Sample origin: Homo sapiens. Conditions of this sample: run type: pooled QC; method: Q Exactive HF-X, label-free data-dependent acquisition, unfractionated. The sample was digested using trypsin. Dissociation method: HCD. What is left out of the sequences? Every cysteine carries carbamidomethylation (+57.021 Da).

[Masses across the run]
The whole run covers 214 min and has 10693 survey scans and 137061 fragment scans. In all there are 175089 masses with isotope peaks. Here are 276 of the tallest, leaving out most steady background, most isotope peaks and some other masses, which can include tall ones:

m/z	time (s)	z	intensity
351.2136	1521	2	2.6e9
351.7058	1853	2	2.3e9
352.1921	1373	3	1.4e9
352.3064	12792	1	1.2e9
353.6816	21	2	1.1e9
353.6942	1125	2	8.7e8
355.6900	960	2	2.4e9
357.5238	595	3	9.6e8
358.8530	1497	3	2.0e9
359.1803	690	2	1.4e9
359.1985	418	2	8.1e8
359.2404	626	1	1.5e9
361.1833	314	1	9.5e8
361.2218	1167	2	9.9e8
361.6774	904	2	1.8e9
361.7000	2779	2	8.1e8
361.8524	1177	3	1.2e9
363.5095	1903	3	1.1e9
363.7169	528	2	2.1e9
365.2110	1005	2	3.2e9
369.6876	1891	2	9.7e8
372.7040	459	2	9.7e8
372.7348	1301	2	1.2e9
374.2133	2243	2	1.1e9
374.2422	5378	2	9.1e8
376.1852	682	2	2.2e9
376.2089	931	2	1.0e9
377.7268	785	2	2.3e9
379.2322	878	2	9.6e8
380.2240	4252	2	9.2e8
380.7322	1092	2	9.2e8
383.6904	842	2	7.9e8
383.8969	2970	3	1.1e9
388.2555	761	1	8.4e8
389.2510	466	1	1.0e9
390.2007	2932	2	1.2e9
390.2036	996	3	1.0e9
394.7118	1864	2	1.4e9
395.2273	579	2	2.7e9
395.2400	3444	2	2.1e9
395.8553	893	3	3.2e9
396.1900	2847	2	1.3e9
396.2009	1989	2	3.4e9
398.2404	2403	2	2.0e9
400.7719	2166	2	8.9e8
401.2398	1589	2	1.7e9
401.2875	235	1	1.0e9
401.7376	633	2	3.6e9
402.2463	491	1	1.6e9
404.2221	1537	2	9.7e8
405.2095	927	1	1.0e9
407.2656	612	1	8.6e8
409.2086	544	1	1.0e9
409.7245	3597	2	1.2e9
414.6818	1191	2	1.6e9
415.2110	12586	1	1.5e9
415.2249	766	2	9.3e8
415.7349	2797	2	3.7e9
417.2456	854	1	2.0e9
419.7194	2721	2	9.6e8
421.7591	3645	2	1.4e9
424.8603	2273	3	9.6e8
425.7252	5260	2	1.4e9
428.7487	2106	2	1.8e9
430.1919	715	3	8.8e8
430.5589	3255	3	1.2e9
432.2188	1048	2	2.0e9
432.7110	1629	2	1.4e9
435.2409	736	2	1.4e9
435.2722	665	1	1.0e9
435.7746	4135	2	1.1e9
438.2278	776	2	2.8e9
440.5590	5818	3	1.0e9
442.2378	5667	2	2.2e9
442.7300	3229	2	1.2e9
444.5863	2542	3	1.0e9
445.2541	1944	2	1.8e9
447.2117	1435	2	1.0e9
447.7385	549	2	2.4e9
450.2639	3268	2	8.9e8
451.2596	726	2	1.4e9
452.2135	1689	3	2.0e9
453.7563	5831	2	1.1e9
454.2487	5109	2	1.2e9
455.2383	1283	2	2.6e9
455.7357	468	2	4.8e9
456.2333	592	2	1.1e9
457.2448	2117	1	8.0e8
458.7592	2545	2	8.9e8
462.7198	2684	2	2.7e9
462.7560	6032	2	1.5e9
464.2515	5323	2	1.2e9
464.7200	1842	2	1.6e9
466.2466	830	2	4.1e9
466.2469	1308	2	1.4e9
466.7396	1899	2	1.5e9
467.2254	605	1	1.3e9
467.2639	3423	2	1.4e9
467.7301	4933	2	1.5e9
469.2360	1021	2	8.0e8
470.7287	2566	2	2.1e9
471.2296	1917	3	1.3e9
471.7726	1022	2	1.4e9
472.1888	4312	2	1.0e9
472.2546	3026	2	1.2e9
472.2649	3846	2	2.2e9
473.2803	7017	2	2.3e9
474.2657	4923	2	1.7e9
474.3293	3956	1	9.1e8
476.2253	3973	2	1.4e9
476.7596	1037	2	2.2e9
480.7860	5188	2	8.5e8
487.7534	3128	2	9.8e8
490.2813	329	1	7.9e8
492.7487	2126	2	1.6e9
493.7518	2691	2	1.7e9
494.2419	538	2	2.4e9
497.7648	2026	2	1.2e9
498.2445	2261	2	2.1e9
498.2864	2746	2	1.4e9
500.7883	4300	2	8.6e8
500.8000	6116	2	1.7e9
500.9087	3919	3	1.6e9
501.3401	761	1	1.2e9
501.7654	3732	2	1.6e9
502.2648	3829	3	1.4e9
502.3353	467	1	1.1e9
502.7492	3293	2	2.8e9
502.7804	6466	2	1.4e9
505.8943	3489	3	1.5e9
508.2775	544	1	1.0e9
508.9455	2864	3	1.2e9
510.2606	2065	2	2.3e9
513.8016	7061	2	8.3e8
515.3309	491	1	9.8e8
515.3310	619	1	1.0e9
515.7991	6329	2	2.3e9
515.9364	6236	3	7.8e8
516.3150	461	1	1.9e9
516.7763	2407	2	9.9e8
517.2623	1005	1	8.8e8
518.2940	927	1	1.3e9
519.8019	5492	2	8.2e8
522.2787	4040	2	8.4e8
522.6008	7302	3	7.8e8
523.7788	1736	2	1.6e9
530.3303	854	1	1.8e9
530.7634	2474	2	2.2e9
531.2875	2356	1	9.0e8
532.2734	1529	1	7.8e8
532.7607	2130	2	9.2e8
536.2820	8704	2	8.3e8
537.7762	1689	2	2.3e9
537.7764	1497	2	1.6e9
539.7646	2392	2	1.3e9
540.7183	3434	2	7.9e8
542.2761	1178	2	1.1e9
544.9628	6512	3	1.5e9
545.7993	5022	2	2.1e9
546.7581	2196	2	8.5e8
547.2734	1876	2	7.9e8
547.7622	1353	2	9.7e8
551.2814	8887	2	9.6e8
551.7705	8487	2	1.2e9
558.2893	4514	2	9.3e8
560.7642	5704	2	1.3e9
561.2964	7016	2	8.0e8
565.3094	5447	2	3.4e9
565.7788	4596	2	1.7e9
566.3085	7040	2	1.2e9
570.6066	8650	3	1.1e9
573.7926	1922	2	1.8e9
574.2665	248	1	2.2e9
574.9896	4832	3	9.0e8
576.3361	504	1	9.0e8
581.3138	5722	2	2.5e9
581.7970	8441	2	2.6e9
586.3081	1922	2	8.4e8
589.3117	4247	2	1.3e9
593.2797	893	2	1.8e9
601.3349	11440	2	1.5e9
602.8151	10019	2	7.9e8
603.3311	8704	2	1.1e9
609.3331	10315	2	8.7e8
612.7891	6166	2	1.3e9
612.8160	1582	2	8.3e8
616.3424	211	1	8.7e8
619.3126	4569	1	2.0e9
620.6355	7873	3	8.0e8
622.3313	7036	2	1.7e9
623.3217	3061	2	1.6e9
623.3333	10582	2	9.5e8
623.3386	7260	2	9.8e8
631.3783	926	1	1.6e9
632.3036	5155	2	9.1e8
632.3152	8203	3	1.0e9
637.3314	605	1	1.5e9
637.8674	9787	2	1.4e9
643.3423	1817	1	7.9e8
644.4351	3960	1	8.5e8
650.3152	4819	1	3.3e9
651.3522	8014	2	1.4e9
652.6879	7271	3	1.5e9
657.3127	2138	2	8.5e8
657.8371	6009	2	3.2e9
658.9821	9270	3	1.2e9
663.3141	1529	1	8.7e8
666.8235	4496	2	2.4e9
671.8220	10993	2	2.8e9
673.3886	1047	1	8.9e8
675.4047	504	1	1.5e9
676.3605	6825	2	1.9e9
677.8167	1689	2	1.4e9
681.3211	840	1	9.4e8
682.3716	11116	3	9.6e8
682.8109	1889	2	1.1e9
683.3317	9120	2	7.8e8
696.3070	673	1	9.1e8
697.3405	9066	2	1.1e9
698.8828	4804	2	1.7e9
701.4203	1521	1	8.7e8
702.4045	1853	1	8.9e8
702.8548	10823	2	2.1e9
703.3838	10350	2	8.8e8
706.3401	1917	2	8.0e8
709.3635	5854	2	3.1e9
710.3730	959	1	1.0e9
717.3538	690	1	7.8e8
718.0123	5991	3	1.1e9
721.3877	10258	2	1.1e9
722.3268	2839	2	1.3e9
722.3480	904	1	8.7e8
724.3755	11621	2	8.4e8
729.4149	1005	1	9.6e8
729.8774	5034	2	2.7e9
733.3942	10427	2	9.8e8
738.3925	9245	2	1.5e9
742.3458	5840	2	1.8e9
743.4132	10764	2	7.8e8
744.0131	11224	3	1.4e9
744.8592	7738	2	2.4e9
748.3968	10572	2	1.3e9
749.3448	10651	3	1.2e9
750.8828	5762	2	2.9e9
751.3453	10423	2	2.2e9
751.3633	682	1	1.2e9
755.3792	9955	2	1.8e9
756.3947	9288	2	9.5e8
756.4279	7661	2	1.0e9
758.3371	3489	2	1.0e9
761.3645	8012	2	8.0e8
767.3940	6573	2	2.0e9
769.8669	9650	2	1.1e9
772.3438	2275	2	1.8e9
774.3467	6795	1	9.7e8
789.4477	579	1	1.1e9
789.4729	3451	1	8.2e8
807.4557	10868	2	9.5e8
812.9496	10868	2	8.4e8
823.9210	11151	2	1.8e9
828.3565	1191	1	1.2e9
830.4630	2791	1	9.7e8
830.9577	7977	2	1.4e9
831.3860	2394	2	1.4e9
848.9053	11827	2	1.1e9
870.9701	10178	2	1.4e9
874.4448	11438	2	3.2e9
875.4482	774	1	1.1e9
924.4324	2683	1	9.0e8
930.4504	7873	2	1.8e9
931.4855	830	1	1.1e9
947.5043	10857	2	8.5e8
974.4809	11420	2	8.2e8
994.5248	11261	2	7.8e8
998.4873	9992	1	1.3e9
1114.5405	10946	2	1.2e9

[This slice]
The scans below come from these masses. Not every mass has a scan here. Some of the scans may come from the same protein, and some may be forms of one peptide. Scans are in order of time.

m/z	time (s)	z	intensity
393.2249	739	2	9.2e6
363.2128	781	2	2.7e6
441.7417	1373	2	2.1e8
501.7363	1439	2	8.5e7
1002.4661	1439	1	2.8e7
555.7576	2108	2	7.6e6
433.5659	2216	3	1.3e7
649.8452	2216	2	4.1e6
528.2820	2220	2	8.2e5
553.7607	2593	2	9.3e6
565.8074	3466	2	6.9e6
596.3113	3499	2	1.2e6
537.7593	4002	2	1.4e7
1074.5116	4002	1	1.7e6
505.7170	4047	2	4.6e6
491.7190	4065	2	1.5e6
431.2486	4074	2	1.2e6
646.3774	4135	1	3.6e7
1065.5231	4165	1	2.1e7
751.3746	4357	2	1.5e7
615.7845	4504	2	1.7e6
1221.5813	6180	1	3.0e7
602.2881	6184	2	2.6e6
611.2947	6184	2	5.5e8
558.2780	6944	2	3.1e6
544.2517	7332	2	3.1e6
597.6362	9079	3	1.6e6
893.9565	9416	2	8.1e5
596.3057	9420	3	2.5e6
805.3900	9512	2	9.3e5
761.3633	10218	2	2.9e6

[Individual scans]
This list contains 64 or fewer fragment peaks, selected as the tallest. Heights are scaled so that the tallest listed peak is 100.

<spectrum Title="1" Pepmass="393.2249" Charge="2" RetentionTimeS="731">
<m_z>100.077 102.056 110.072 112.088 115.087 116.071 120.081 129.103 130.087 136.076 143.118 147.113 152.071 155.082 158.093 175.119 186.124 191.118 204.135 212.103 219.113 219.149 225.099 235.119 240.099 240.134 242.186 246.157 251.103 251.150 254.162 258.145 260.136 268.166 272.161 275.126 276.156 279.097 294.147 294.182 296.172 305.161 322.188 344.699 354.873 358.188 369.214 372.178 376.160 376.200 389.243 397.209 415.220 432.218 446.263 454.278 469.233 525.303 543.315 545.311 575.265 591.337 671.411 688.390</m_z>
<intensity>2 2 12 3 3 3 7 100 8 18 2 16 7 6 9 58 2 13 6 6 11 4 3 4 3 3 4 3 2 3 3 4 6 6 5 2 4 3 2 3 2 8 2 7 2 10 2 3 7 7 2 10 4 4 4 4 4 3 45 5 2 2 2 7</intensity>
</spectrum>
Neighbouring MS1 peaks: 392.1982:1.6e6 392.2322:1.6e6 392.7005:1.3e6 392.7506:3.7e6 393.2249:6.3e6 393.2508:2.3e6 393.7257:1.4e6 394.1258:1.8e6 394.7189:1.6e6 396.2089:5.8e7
Peptide candidates:
1. PPHHIGK: fairly confident, 90%
Annotation: y1+ (147.11) | y2+ (204.14) | y4+ (454.28) | y5+ (591.34) | y5++ (296.17) | y6+ (688.39) | y6++ (344.70) | b4+ (469.23) | b4++ (235.12) | y1-H2O+ (129.10) | y1-NH3+ (130.09) | y2-H2O+ (186.12) | imm H (110.07)

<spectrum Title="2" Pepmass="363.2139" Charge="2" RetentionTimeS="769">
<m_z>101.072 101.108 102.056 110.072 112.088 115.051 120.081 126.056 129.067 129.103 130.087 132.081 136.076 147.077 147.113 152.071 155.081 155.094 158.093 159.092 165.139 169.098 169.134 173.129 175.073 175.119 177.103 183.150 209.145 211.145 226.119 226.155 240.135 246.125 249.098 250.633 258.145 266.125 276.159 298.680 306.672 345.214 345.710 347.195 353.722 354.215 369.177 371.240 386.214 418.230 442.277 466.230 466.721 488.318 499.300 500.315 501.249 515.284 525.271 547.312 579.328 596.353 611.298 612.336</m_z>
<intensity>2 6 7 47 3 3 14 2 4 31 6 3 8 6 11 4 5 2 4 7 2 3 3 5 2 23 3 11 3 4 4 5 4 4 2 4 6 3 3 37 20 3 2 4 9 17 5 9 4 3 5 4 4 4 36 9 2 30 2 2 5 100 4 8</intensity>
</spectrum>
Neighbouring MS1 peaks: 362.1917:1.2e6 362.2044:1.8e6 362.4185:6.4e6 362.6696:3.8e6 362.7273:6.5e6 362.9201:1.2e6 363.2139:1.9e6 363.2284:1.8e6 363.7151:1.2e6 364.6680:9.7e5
Peptide candidates:
1. LPPAAEK: confident, 99%
Annotation: y1+ (147.11) | y2+ (276.16) | y3+ (347.20) | y4+ (418.23) | y5+ (515.28) | y5++ (258.15) | y6+ (612.34) | y6++ (306.67) | b2+ (211.15) | y1-H2O+ (129.10) | y1-NH3+ (130.09) | a2+ (183.15) | imm K (101.11) | imm E (102.06)

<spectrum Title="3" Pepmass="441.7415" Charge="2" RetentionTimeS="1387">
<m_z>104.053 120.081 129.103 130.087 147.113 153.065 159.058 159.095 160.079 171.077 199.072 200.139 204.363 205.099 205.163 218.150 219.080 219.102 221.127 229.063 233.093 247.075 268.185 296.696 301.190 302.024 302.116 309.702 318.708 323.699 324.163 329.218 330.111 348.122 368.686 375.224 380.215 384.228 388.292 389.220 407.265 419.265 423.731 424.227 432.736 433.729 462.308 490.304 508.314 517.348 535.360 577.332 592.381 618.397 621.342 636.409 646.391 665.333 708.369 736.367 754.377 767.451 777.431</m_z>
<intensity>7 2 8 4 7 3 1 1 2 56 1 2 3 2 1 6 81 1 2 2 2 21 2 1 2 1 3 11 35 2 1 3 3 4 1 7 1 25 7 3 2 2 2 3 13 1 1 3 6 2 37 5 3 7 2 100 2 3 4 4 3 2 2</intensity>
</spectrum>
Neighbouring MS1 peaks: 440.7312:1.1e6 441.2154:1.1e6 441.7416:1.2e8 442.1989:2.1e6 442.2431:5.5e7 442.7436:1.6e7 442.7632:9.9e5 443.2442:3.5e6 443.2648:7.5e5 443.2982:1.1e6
Peptide candidates:
1. SMEKIFK: leaning, 75%
Annotation: y1+ (147.11) | y3+ (407.27) | y4+ (535.36) | y4++ (268.19) | b2+ (219.08) | b3+ (348.12) | b6+ (736.37) | b6++ (368.69) | y1-H2O+ (129.10) | y1-NH3+ (130.09) | y4-H2O+ (517.35) | y5-H2O+ (646.39) | y5-H2O++ (323.70) | y6-H2O+ (777.43) | y6-H2O++ (389.22) | b3-H2O+ (330.11) | precursor-H2O++ (432.74) | imm M (104.05) | imm F (120.08)

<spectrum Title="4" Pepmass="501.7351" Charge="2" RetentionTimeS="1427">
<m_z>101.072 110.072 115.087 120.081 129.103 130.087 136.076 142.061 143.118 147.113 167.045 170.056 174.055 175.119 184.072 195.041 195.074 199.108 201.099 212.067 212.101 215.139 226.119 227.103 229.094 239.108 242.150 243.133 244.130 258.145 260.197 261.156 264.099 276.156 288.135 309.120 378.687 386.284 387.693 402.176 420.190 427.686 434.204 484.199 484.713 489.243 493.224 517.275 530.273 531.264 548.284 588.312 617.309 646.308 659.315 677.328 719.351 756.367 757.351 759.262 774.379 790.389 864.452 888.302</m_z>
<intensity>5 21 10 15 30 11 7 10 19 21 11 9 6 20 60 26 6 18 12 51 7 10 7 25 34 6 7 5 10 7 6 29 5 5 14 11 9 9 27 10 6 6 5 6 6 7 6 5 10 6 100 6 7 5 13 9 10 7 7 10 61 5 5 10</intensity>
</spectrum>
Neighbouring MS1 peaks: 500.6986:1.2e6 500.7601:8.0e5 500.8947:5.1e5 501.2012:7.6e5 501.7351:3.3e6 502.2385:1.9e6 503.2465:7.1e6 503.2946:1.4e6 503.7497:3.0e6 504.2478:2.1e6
Peptide candidates:
1. NNPEPW(+3.99)NK: fairly confident, 90%
Annotation: y1+ (147.11) | y2+ (261.16) | y4+ (548.28) | y5+ (677.33) | y6+ (774.38) | y6++ (387.69) | b2+ (229.09) | y1-H2O+ (129.10) | y1-NH3+ (130.09) | y2-NH3+ (244.13) | y3-NH3+ (434.20) | y4-H2O+ (530.27) | y5-H2O+ (659.32) | y6-H2O+ (756.37) | y6-NH3+ (757.35) | y6-H2O++ (378.69) | b2-NH3+ (212.07) | b3-NH3+ (309.12) | a2+ (201.10) | precursor-NH3++ (493.22) | int PE-CO (199.11) | int PE (227.10) | int PW(+3.99) (288.14) | int PW(+3.99)N (402.18)

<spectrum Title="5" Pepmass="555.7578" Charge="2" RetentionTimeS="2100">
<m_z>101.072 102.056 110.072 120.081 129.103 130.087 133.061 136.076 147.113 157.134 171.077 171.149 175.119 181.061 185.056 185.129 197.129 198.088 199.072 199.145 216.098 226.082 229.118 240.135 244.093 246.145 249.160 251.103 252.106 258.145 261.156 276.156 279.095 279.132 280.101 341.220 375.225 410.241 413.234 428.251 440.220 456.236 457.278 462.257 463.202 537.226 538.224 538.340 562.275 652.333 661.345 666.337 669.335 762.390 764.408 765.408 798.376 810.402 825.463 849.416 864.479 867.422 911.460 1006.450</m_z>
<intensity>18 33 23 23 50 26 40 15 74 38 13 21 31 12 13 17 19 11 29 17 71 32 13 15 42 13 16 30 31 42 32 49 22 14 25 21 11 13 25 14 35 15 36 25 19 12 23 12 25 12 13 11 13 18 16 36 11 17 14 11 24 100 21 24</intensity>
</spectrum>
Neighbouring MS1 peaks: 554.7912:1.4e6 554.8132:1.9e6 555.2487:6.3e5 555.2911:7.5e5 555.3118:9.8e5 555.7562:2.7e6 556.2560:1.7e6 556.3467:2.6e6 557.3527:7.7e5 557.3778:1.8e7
Peptide candidates:
1. NEGGTW(+3.99)SVEK: fairly confident, 90%
Annotation: y1+ (147.11) | y2+ (276.16) | y3+ (375.23) | y4+ (462.26) | y5+ (652.33) | y7+ (810.40) | y8+ (867.42) | b2+ (244.09) | y1-H2O+ (129.10) | y1-NH3+ (130.09) | y2-H2O+ (258.15) | y8-H2O+ (849.42) | b2-H2O+ (226.08) | a2+ (216.10) | imm E (102.06)

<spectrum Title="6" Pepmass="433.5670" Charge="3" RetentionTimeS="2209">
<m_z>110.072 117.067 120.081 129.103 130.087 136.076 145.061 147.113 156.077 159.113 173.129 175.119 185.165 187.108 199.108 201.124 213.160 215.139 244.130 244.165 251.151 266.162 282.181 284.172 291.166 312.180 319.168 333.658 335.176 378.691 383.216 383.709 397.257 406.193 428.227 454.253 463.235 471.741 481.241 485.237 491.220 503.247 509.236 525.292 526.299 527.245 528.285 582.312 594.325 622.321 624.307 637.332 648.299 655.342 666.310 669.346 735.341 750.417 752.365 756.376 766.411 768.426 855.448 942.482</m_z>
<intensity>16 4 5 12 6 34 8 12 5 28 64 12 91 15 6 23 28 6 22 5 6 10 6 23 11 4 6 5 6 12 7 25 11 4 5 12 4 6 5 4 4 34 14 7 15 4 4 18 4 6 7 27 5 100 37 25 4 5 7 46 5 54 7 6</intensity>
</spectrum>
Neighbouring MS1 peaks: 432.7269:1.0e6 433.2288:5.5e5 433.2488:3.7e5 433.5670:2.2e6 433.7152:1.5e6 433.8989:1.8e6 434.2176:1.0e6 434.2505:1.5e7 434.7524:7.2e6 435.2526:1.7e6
Peptide candidates:
1. SGVLSVSSGAAAHR: confident, 99%
Annotation: y1+ (175.12) | y2+ (312.18) | y3+ (383.22) | y4+ (454.25) | y5+ (525.29) | y6+ (582.31) | y7+ (669.35) | y7++ (335.18) | y8+ (756.38) | y8++ (378.69) | y9+ (855.45) | y9++ (428.23) | y10+ (942.48) | y10++ (471.74) | y11++ (528.29) | b2+ (145.06) | b3+ (244.13) | y10-NH3++ (463.24) | a2+ (117.07) | imm H (110.07)
Likely co-fragmented peptide: VLEELHK (2+), giving y1+ (147.11) | b2+ (213.16) | y2+ (284.17) | y3+ (397.26) | y4+ (526.30) | y5+ (655.34) | y6+ (768.43)

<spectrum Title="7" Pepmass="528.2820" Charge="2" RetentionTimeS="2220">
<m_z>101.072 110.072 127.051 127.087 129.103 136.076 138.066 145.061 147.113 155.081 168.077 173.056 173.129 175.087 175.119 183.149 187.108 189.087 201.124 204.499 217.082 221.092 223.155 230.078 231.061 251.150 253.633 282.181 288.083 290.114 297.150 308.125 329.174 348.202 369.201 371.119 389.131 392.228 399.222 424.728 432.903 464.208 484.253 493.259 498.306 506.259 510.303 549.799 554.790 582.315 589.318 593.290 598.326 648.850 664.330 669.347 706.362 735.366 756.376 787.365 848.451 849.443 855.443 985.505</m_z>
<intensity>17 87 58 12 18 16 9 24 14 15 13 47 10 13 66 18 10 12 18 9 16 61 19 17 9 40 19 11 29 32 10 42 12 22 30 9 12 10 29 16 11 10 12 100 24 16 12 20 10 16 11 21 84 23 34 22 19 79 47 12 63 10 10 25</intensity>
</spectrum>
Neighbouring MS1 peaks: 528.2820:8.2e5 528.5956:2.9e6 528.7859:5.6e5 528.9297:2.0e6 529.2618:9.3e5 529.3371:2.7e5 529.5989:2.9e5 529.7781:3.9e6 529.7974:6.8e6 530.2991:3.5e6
Relative to scan 6, this peptide measures about 243.13 Da lighter. The peaks in common include that scan's y1+, y6+, y7+, y8+ and y9+.
Peptide candidates:
1. LSVSSGAAAHR: leaning, 80%
Annotation: y1+ (175.12) | y6+ (582.32) | y7+ (669.35) | y8+ (756.38) | y9+ (855.44) | b2+ (201.12) | b3-H2O+ (282.18) | a2+ (173.13) | imm H (110.07)

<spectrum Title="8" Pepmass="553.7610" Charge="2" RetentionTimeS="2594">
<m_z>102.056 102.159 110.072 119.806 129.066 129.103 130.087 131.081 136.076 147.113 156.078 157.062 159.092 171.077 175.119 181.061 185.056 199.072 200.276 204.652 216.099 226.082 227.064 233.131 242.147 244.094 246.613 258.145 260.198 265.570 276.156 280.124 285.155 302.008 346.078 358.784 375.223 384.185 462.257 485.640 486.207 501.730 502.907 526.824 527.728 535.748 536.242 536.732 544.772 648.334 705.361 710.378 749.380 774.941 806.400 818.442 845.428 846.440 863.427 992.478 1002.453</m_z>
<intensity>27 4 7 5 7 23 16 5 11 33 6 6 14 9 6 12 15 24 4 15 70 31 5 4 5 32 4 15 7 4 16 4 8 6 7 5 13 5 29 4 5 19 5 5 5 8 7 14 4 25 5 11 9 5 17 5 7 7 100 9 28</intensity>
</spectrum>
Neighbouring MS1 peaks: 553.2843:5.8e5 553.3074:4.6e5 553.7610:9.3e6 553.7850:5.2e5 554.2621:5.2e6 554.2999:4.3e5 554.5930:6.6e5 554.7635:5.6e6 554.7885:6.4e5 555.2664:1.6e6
Relative to scan 5, this peptide measures about 3.99 Da lighter. The peaks in common include that scan's b2+, y1+, y2+, y3+ and y4+. Shifted by that mass: that scan's y5+ to 648.33, y7+ to 806.40, y8+ to 863.43.
Peptide candidates:
1. NEGGTWSVEK: confident, 99%
Annotation: y1+ (147.11) | y2+ (276.16) | y3+ (375.22) | y4+ (462.26) | y5+ (648.33) | y6+ (749.38) | y7+ (806.40) | y8+ (863.43) | y9+ (992.48) | b2+ (244.09) | y1-H2O+ (129.10) | y1-NH3+ (130.09) | y2-H2O+ (258.15) | y8-H2O+ (845.43) | b2-H2O+ (226.08) | b2-NH3+ (227.06) | a2+ (216.10) | imm E (102.06) | imm W (159.09)

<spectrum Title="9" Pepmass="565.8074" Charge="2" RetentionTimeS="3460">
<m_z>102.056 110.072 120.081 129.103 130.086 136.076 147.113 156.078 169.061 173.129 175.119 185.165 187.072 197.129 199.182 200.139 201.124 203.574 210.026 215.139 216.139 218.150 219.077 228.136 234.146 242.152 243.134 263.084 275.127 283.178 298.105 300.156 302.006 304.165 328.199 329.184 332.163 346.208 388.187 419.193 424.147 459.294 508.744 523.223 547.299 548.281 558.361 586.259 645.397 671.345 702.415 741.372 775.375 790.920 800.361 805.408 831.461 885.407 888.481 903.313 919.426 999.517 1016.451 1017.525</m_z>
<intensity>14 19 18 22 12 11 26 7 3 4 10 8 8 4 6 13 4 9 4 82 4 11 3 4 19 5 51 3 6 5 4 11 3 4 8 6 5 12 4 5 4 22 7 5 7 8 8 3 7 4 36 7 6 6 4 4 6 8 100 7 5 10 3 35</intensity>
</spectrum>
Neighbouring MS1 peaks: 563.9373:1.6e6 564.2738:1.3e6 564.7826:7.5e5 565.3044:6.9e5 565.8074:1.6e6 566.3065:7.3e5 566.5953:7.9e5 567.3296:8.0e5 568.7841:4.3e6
Peptide candidates:
1. IEGEGSVLQAK: confident, 99%
Annotation: y1+ (147.11) | y2+ (218.15) | y3+ (346.21) | y4+ (459.29) | y5+ (558.36) | y6+ (645.40) | y7+ (702.42) | y8+ (831.46) | y9+ (888.48) | y10+ (1017.53) | b2+ (243.13) | b3+ (300.16) | y1-H2O+ (129.10) | y1-NH3+ (130.09) | y2-H2O+ (200.14) | y2-NH3+ (201.12) | y3-H2O+ (328.20) | y3-NH3+ (329.18) | y10-H2O+ (999.52) | a2+ (215.14) | int EG-H2O (169.06) | int EG (187.07) | int LQ (242.15) | imm E (102.06)

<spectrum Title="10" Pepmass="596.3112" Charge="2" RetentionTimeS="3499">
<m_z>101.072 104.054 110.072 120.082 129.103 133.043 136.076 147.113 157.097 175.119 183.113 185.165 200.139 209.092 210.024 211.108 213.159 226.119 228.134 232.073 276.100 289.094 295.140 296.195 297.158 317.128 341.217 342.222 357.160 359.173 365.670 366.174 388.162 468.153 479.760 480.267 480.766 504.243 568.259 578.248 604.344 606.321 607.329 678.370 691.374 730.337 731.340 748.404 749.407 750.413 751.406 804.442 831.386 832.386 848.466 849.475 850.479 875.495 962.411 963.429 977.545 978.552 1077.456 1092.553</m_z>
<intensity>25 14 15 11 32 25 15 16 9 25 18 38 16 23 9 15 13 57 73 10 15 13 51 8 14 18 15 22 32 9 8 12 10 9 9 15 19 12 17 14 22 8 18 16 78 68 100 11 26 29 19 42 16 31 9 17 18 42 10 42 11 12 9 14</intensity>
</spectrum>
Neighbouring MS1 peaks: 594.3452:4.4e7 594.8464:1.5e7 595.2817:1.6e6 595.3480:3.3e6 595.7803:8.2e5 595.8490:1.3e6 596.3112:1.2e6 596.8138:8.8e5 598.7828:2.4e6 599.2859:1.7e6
Peptide candidates:
1. VGCALSSTIQR: confident, 99%
Annotation: y1+ (175.12) | y5+ (604.34) | y6+ (691.37) | y7+ (804.44) | y8+ (875.50) | y10+ (1092.55) | b2+ (157.10) | b3+ (317.13) | b4+ (388.16) | a2+ (129.10) | int GCA (289.09) | imm Q (101.07) | imm C(cam) (133.04)

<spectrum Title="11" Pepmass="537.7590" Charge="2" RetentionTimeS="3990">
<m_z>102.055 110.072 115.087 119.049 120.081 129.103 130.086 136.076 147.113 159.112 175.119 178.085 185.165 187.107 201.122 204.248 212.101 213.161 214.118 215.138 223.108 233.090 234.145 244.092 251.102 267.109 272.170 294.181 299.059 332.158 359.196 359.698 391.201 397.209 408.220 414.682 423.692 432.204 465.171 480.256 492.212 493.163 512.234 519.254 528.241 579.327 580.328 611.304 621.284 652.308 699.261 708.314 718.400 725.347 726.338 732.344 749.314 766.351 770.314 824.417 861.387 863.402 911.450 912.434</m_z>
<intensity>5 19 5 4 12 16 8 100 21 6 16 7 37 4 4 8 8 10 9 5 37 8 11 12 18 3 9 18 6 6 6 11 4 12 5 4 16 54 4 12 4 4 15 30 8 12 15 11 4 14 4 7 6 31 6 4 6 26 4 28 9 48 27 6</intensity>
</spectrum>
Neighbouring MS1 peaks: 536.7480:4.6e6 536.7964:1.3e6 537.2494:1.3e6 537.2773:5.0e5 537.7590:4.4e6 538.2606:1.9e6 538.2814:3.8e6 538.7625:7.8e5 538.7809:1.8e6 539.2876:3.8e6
Peptide candidates:
1. YSVNVDYSK: confident, 99%
Annotation: y1+ (147.11) | y2+ (234.15) | y3+ (397.21) | y4+ (512.23) | y5+ (611.30) | y6+ (725.35) | y7+ (824.42) | y8+ (911.45) | b2+ (251.10) | y1-H2O+ (129.10) | y1-NH3+ (130.09) | y6-NH3+ (708.31) | b2-H2O+ (233.09) | b3-H2O+ (332.16) | a2+ (223.11) | int NVDY (492.21) | imm Y (136.08)

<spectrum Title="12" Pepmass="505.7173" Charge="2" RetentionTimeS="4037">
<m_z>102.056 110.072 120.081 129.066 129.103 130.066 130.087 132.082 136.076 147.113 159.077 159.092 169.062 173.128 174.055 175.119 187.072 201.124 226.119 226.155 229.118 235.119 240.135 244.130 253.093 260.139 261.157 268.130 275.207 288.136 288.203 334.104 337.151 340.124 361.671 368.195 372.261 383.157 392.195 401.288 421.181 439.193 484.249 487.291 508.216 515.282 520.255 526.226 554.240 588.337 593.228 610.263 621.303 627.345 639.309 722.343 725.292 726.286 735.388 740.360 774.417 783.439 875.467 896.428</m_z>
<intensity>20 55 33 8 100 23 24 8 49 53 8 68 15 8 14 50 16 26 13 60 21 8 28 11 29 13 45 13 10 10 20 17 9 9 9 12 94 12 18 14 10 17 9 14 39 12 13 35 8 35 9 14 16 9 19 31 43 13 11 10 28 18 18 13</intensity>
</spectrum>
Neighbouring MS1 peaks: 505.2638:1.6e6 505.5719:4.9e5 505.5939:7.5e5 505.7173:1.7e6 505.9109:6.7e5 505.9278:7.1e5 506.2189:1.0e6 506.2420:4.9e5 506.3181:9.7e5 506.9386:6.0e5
Peptide candidates:
1. EGVDW(+31.99)MNK: fairly confident, 90%
Annotation: y1+ (147.11) | y2+ (261.16) | y3+ (392.20) | y4+ (610.26) | y5+ (725.29) | b2+ (187.07) | y1-H2O+ (129.10) | y1-NH3+ (130.09) | y2-NH3+ (244.13) | b2-H2O+ (169.06) | b3-H2O+ (268.13) | b4-H2O+ (383.16) | a1+ (102.06) | a2+ (159.08) | imm W (159.09)

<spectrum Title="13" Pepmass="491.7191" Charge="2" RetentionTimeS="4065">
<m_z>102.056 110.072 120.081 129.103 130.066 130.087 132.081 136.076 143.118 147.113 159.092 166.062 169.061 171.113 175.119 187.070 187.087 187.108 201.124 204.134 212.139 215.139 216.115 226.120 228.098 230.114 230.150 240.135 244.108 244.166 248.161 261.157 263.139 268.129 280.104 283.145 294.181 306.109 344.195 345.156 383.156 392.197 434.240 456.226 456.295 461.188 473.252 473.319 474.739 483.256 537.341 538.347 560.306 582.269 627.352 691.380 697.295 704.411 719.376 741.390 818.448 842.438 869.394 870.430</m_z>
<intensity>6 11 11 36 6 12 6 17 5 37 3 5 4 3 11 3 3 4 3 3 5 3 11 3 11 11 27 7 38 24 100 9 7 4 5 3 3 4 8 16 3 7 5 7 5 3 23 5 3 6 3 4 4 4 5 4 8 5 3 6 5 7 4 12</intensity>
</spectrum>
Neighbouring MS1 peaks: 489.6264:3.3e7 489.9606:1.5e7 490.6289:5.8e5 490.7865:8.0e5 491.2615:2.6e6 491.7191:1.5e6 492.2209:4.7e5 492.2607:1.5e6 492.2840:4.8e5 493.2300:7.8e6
Relative to scan 12, the neutral mass is about 28.00 Da lighter. The peaks in common include scan 12's b2+, y1+, y2+ and y3+. Moved by the same mass: scan 12's y4+ to 582.27, y5+ to 697.30.
Peptide candidates:
1. EGVDW(+3.99)MNK: fairly confident, 90%
Annotation: y1+ (147.11) | y2+ (261.16) | y3+ (392.20) | y4+ (582.27) | y5+ (697.30) | b2+ (187.07) | y1-H2O+ (129.10) | y1-NH3+ (130.09) | b2-H2O+ (169.06) | b3-H2O+ (268.13) | b4-H2O+ (383.16) | a1+ (102.06) | imm W (159.09)

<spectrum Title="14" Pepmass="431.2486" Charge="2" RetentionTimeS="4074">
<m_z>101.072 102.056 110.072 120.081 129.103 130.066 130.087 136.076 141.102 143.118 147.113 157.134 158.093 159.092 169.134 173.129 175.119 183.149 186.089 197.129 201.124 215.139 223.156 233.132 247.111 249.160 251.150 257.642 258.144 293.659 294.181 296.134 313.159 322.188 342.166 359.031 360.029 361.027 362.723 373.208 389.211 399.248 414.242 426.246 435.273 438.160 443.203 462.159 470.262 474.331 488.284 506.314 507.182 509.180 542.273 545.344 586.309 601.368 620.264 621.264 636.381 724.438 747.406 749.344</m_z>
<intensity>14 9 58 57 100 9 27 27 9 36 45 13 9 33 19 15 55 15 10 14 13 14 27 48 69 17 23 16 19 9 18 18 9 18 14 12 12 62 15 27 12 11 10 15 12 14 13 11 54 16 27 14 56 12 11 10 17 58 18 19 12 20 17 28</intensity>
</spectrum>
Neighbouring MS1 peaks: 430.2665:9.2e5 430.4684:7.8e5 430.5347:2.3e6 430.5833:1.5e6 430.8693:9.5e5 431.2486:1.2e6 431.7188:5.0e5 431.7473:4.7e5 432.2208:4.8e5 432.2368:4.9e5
Peptide candidates:
1. M(+15.99)ILVVDR: fairly confident, 90%
Annotation: y1+ (175.12) | y3+ (389.21) | y4+ (488.28) | y5+ (601.37) | y1-NH3+ (158.09) | b2-CH4SO+ (197.13) | a2+ (233.13) | precursor-CH4SO++ (399.25)
Likely co-fragmented peptide: HIAIAWKPPEK (3+), giving y1+ (147.11) | b2+ (251.15) | b3+ (322.19) | y3+ (373.21) | b4+ (435.27) | y4+ (470.26)

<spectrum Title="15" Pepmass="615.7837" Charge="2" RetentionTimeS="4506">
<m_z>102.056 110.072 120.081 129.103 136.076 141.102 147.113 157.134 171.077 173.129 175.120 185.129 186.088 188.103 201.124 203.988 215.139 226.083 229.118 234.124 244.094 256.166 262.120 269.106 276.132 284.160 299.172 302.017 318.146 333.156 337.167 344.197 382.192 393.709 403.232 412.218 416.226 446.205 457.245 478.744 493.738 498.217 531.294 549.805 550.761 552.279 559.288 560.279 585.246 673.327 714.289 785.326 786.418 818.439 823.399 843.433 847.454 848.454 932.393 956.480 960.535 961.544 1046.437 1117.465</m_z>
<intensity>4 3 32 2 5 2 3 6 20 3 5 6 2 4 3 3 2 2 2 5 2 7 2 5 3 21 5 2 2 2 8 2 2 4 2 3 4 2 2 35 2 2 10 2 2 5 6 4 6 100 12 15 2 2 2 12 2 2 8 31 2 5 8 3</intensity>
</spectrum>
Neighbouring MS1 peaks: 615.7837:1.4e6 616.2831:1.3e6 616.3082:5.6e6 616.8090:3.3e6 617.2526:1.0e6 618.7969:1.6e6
Peptide candidates:
1. LANFAESCYR: confident, 99%
Annotation: y1+ (175.12) | y3+ (498.22) | y4+ (585.25) | y5+ (714.29) | y6+ (785.33) | y7+ (932.39) | y8+ (1046.44) | y9+ (1117.47) | b2+ (185.13) | b3+ (299.17) | a2+ (157.13) | int ANF (333.16) | imm E (102.06) | imm F (120.08) | imm Y (136.08)

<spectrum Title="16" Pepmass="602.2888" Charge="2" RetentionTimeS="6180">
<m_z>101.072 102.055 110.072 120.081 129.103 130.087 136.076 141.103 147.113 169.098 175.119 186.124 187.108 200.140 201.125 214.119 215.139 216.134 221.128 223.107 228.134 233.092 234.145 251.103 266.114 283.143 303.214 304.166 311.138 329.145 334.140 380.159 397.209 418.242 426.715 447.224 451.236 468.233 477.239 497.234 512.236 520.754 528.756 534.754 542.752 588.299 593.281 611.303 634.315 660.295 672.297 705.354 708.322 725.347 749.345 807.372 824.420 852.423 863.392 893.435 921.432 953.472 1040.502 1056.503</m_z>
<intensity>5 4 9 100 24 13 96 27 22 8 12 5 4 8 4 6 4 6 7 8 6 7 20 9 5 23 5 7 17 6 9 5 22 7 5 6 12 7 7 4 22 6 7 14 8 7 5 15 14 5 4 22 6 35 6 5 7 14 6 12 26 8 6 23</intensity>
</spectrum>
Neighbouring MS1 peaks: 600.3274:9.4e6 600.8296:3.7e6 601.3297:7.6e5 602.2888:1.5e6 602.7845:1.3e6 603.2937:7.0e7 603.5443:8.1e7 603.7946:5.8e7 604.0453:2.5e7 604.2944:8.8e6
Against scan 11, the neutral mass is about 129.06 Da heavier. Shared peaks include scan 11's y1+, y2+, y3+, y4+, y5+, y6+ and y7+. Moved by the same mass: that scan's b2+ to 380.16 (b3+ here).
Peptide candidates:
1. FYS(-18.01)VNVDYSK: fairly confident, 90%
Annotation: y1+ (147.11) | y2+ (234.15) | y3+ (397.21) | y4+ (512.24) | y5+ (611.30) | y6+ (725.35) | y7+ (824.42) | y8+ (893.44) | y8++ (447.22) | y9+ (1056.50) | y9++ (528.76) | b2+ (311.14) | b3+ (380.16) | b5+ (593.28) | b7+ (807.37) | y1-H2O+ (129.10) | y1-NH3+ (130.09) | y2-H2O+ (216.13) | y6-NH3+ (708.32) | a2+ (283.14) | int S(-18.01)V-CO (141.10) | int S(-18.01)V (169.10) | int VN-CO (186.12) | int VN (214.12) | int YS-CO (223.11) | int YS(-18.01) (233.09) | int YS (251.10) | int NVD (329.15) | imm F (120.08) | imm Y (136.08)

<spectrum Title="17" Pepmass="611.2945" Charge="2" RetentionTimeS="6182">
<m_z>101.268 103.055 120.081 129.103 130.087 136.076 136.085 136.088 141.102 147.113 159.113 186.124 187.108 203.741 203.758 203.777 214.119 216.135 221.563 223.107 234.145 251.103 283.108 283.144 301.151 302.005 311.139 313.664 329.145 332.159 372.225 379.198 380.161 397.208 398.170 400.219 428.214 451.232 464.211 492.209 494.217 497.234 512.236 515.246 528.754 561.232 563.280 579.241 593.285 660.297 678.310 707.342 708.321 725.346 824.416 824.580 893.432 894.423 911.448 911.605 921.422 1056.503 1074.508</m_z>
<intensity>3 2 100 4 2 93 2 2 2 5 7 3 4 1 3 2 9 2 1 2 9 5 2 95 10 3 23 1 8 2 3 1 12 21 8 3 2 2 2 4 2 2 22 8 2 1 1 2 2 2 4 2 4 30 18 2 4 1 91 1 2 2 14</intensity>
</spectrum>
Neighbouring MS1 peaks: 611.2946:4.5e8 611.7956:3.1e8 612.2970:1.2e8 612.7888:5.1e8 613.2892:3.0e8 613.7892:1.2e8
Compared with scan 16, the neutral mass is about 18.01 Da heavier. The peaks in common include scan 16's b2+, y1+, y2+, y3+, y4+, y6+ and y7+. Shifted by that mass: scan 16's b3+ to 398.17, y8+ to 911.45, y9+ to 1074.51.
Peptide candidates:
1. FYSVNVDYSK: confident, 99%
Annotation: y1+ (147.11) | y2+ (234.15) | y3+ (397.21) | y4+ (512.24) | y6+ (725.35) | y7+ (824.42) | y8+ (911.45) | y9+ (1074.51) | b2+ (311.14) | b3+ (398.17) | b4+ (497.23) | y1-H2O+ (129.10) | y1-NH3+ (130.09) | y2-H2O+ (216.14) | y3-H2O+ (379.20) | y6-H2O+ (707.34) | y6-NH3+ (708.32) | y8-H2O+ (893.43) | y8-NH3+ (894.42) | y9-H2O+ (1056.50) | y9-H2O++ (528.75) | b3-H2O+ (380.16) | a2+ (283.14) | int SV-CO (159.11) | int VN-CO (186.12) | int SV (187.11) | int VN (214.12) | int YS-CO (223.11) | int YS (251.10) | int SVN (301.15) | int NVD (329.15) | int SVNV (400.22) | int VNVD (428.21) | int YSVN (464.21) | int NVDY (492.21) | imm F (120.08) | imm Y (136.08)

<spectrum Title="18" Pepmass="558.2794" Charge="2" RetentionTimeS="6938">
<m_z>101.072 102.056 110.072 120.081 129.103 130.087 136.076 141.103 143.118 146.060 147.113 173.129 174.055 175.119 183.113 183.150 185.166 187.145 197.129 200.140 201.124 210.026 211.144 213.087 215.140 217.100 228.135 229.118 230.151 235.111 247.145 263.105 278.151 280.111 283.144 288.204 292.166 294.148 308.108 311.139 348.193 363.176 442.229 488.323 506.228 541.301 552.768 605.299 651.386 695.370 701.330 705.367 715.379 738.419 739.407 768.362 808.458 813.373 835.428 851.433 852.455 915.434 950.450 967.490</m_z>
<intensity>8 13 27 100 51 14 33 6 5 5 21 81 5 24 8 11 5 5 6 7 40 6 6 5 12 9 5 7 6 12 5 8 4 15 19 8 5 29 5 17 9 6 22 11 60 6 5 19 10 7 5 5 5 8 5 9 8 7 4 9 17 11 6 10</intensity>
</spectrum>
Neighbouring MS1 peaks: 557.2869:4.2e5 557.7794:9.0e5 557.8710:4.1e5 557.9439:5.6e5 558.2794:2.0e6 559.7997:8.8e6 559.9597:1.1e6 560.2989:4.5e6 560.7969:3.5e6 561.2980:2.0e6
Peptide candidates:
1. SIFYVPDM(+15.99)K: fairly confident, 95%
Annotation: y1+ (147.11) | y2+ (294.15) | y4+ (506.23) | y5+ (605.30) | y6+ (768.36) | y7+ (915.43) | b2+ (201.12) | b3+ (348.19) | y1-H2O+ (129.10) | y1-NH3+ (130.09) | y2-CH4SO+ (230.15) | y4-CH4SO+ (442.23) | y5-CH4SO+ (541.30) | y7-CH4SO+ (851.43) | b2-H2O+ (183.11) | a2+ (173.13) | int VP (197.13) | int PD (213.09) | int FY-CO (283.14) | int FY (311.14) | imm F (120.08) | imm Y (136.08)

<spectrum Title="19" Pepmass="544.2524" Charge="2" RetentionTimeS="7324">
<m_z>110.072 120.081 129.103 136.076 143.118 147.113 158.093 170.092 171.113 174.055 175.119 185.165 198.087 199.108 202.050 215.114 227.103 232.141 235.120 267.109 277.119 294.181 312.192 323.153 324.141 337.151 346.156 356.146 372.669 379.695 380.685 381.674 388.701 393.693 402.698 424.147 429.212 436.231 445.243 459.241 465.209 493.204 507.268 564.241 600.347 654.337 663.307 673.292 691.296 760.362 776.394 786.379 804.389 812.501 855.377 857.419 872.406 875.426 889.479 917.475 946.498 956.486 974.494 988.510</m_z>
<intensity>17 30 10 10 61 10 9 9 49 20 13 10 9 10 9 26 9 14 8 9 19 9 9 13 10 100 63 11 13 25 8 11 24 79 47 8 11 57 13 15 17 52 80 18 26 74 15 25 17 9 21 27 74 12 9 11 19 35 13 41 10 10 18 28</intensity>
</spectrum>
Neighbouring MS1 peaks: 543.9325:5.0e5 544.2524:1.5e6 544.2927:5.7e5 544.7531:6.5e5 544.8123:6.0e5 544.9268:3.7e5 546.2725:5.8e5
Peptide candidates:
1. GGTW(+31.99)FAGFGR: fairly confident, 90%
Annotation: y1+ (175.12) | y2+ (232.14) | y4+ (436.23) | y5+ (507.27) | y6+ (654.34) | y7+ (872.41) | y1-NH3+ (158.09) | y2-NH3+ (215.11) | y7-NH3+ (855.38) | b3-H2O+ (198.09) | imm F (120.08)

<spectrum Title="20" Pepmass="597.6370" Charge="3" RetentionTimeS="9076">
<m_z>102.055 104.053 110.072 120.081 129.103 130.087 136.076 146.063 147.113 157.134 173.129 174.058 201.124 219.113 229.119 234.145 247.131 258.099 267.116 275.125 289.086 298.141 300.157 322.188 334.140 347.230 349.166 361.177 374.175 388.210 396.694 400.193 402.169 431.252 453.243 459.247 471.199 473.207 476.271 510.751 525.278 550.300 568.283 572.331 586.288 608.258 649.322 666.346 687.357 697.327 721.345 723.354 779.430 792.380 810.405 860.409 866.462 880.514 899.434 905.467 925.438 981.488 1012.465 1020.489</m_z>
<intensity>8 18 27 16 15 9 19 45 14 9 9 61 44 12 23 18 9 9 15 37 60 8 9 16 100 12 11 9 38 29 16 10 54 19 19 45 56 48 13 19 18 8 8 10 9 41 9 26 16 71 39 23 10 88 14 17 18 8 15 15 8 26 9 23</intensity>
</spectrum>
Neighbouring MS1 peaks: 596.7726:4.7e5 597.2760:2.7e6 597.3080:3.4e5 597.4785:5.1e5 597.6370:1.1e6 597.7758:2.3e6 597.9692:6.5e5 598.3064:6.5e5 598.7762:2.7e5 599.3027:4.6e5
Peptide candidates:
1. GDARPAEIDSLW(+3.99)EISK: fairly confident, 90%
Annotation: y1+ (147.11) | y2+ (234.15) | y3+ (347.23) | y4+ (476.27) | y5+ (666.35) | y6+ (779.43) | y7+ (866.46) | y8+ (981.49) | b4+ (400.19) | b6+ (568.28) | b7+ (697.33) | b7++ (349.17) | b8+ (810.41) | b9+ (925.44) | b10+ (1012.47) | y1-H2O+ (129.10) | y1-NH3+ (130.09) | y4-NH3+ (459.25) | y5-NH3+ (649.32) | y12-H2O++ (687.36) | int PAE (298.14) | imm E (102.06)

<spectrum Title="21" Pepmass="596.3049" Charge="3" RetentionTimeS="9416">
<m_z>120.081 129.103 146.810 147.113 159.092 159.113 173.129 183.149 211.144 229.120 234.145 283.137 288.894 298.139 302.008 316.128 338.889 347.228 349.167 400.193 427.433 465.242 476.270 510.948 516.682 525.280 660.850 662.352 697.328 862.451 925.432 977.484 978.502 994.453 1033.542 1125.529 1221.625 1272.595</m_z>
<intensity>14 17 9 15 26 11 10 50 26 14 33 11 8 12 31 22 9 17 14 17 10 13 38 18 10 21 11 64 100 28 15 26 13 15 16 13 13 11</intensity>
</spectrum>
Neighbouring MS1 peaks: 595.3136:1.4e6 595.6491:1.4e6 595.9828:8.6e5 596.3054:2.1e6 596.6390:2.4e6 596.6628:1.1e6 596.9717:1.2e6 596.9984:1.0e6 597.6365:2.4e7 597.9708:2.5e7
Compared with scan 20, the neutral mass is about 4.00 Da lighter. The peaks in common include scan 20's b4+, b7+, b7++, b9+, y1+, y2+, y3+ and y4+. Moved by the same mass: scan 20's y5+ to 662.35, y7+ to 862.45, y8+ to 977.48.
Peptide candidates:
1. GDARPAEIDSLWEISK: confident, 99%
Annotation: y1+ (147.11) | y2+ (234.15) | y3+ (347.23) | y4+ (476.27) | y5+ (662.35) | y7+ (862.45) | y8+ (977.48) | b4+ (400.19) | b7+ (697.33) | b7++ (349.17) | b9+ (925.43) | y1-H2O+ (129.10) | b10-H2O+ (994.45) | int ID (229.12) | int PAE (298.14) | int WE (316.13) | imm W (159.09)

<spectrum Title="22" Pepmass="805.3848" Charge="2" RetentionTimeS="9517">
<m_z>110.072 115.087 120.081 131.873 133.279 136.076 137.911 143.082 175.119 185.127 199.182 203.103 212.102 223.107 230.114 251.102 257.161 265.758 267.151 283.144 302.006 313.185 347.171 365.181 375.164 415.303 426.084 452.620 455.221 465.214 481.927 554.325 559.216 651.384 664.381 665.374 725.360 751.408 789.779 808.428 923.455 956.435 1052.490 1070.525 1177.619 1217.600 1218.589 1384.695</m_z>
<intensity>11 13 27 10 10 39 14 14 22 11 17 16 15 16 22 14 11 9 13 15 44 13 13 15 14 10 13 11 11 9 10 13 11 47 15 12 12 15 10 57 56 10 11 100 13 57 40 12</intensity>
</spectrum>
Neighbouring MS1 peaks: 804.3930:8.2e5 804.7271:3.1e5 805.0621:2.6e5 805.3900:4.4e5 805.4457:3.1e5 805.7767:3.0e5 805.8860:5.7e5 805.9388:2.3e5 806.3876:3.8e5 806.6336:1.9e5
Peptide candidates:
1. AASYFFDGSGYAVVR: confident, 99%
Annotation: y1+ (175.12) | y6+ (664.38) | y7+ (751.41) | y8+ (808.43) | y9+ (923.46) | y10+ (1070.53) | y11+ (1217.60) | b2+ (143.08) | b3+ (230.11) | y2-NH3+ (257.16) | b3-H2O+ (212.10) | b4-H2O+ (375.16) | a2+ (115.09) | int SY-CO (223.11) | int SY (251.10) | imm F (120.08) | imm Y (136.08)

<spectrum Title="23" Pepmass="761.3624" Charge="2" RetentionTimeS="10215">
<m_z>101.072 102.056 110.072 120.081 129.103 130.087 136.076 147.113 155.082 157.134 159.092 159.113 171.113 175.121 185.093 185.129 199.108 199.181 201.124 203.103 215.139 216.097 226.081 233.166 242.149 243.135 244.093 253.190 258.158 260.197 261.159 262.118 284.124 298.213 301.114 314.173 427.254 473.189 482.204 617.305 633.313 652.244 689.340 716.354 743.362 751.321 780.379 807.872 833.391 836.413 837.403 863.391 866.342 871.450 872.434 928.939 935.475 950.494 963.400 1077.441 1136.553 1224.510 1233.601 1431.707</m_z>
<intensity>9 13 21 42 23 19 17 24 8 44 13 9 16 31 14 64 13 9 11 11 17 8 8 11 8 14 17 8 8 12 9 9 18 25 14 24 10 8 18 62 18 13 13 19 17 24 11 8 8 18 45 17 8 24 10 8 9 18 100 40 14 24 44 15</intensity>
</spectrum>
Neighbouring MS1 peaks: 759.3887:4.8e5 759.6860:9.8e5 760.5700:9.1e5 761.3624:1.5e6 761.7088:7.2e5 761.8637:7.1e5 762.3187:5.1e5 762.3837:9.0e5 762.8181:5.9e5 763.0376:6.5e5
Peptide candidates:
1. LALFNPDVCW(+15.99)DR: leaning, 75%
Annotation: y1+ (175.12) | y4+ (652.24) | y5+ (751.32) | y6+ (866.34) | y7+ (963.40) | y7++ (482.20) | y8+ (1077.44) | y9+ (1224.51) | b2+ (185.13) | b3+ (298.21) | a2+ (157.13) | imm F (120.08) | imm W (159.09)

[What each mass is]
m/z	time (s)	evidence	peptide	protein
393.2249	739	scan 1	PPHHIGK	NDUFS5
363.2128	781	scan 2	LPPAAEK	LAMA4
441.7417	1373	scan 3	SMEKIFK (uncertain)	GHITM, if the peptide is right
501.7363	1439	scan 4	NNPEPW(+3.99)NK	NDUFA4
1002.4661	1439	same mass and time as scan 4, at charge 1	NNPEPW(+3.99)NK	NDUFA4
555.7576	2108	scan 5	NEGGTW(+3.99)SVEK	SELENBP1
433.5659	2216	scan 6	SGVLSVSSGAAAHR	LAMA4
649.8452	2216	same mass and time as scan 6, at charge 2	SGVLSVSSGAAAHR	LAMA4
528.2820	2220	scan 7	LSVSSGAAAHR (uncertain)	LAMA4, if the peptide is right
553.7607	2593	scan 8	NEGGTWSVEK	SELENBP1
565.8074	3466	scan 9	IEGEGSVLQAK	MVP
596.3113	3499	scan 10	VGCALSSTIQR	SELENBP1
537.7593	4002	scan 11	YSVNVDYSK	NDUFA4
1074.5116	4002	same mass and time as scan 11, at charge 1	YSVNVDYSK	NDUFA4
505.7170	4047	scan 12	EGVDW(+31.99)MNK	NDUFV1
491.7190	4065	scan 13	EGVDW(+3.99)MNK	NDUFV1
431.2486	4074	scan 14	M(+15.99)ILVVDR	LAMA4
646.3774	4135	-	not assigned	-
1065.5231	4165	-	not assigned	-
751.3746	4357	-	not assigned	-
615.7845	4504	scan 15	LANFAESCYR	LAMA4
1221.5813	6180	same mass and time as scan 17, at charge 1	FYSVNVDYSK	NDUFA4
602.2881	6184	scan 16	FYS(-18.01)VNVDYSK	NDUFA4
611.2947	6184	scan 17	FYSVNVDYSK	NDUFA4
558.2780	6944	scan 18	SIFYVPDM(+15.99)K	TRAP1
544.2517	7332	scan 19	GGTW(+31.99)FAGFGR	NDUFV1
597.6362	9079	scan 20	GDARPAEIDSLW(+3.99)EISK	NDUFV1
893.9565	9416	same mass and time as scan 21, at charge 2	GDARPAEIDSLWEISK	NDUFV1
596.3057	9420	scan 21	GDARPAEIDSLWEISK	NDUFV1
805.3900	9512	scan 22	AASYFFDGSGYAVVR	LAMA4
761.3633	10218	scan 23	LALFNPDVCW(+15.99)DR (uncertain)	NDUFA4, if the peptide is right

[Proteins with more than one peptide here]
- Scans 2, 6, 14, 15 and 22: 5 peptides of Laminin subunit alpha-4 (LAMA4, Q16363). These scans cover residues 60-66, 139-148, 296-309, 1047-1061 and 1149-1155 of its 1823 residues. Scan 7 may belong here too.
- Scans 4, 11, 16 and 17: 3 peptides of Cytochrome c oxidase subunit NDUFA4 (NDUFA4, O00483). These scans cover residues 48-55 and 64-73 of its 81 residues. Scan 23 may belong here too.
- Scans 5, 8 and 10: 2 peptides of Methanethiol oxidase (SELENBP1, Q13228). These scans cover residues 266-276 and 280-289 of its 472 residues.
- Scans 12, 13, 19, 20 and 21: 3 peptides of NADH dehydrogenase [ubiquinone] flavoprotein 1, mitochondrial (NDUFV1, P49821). These scans cover residues 258-267, 387-394 and 402-417 of its 464 residues.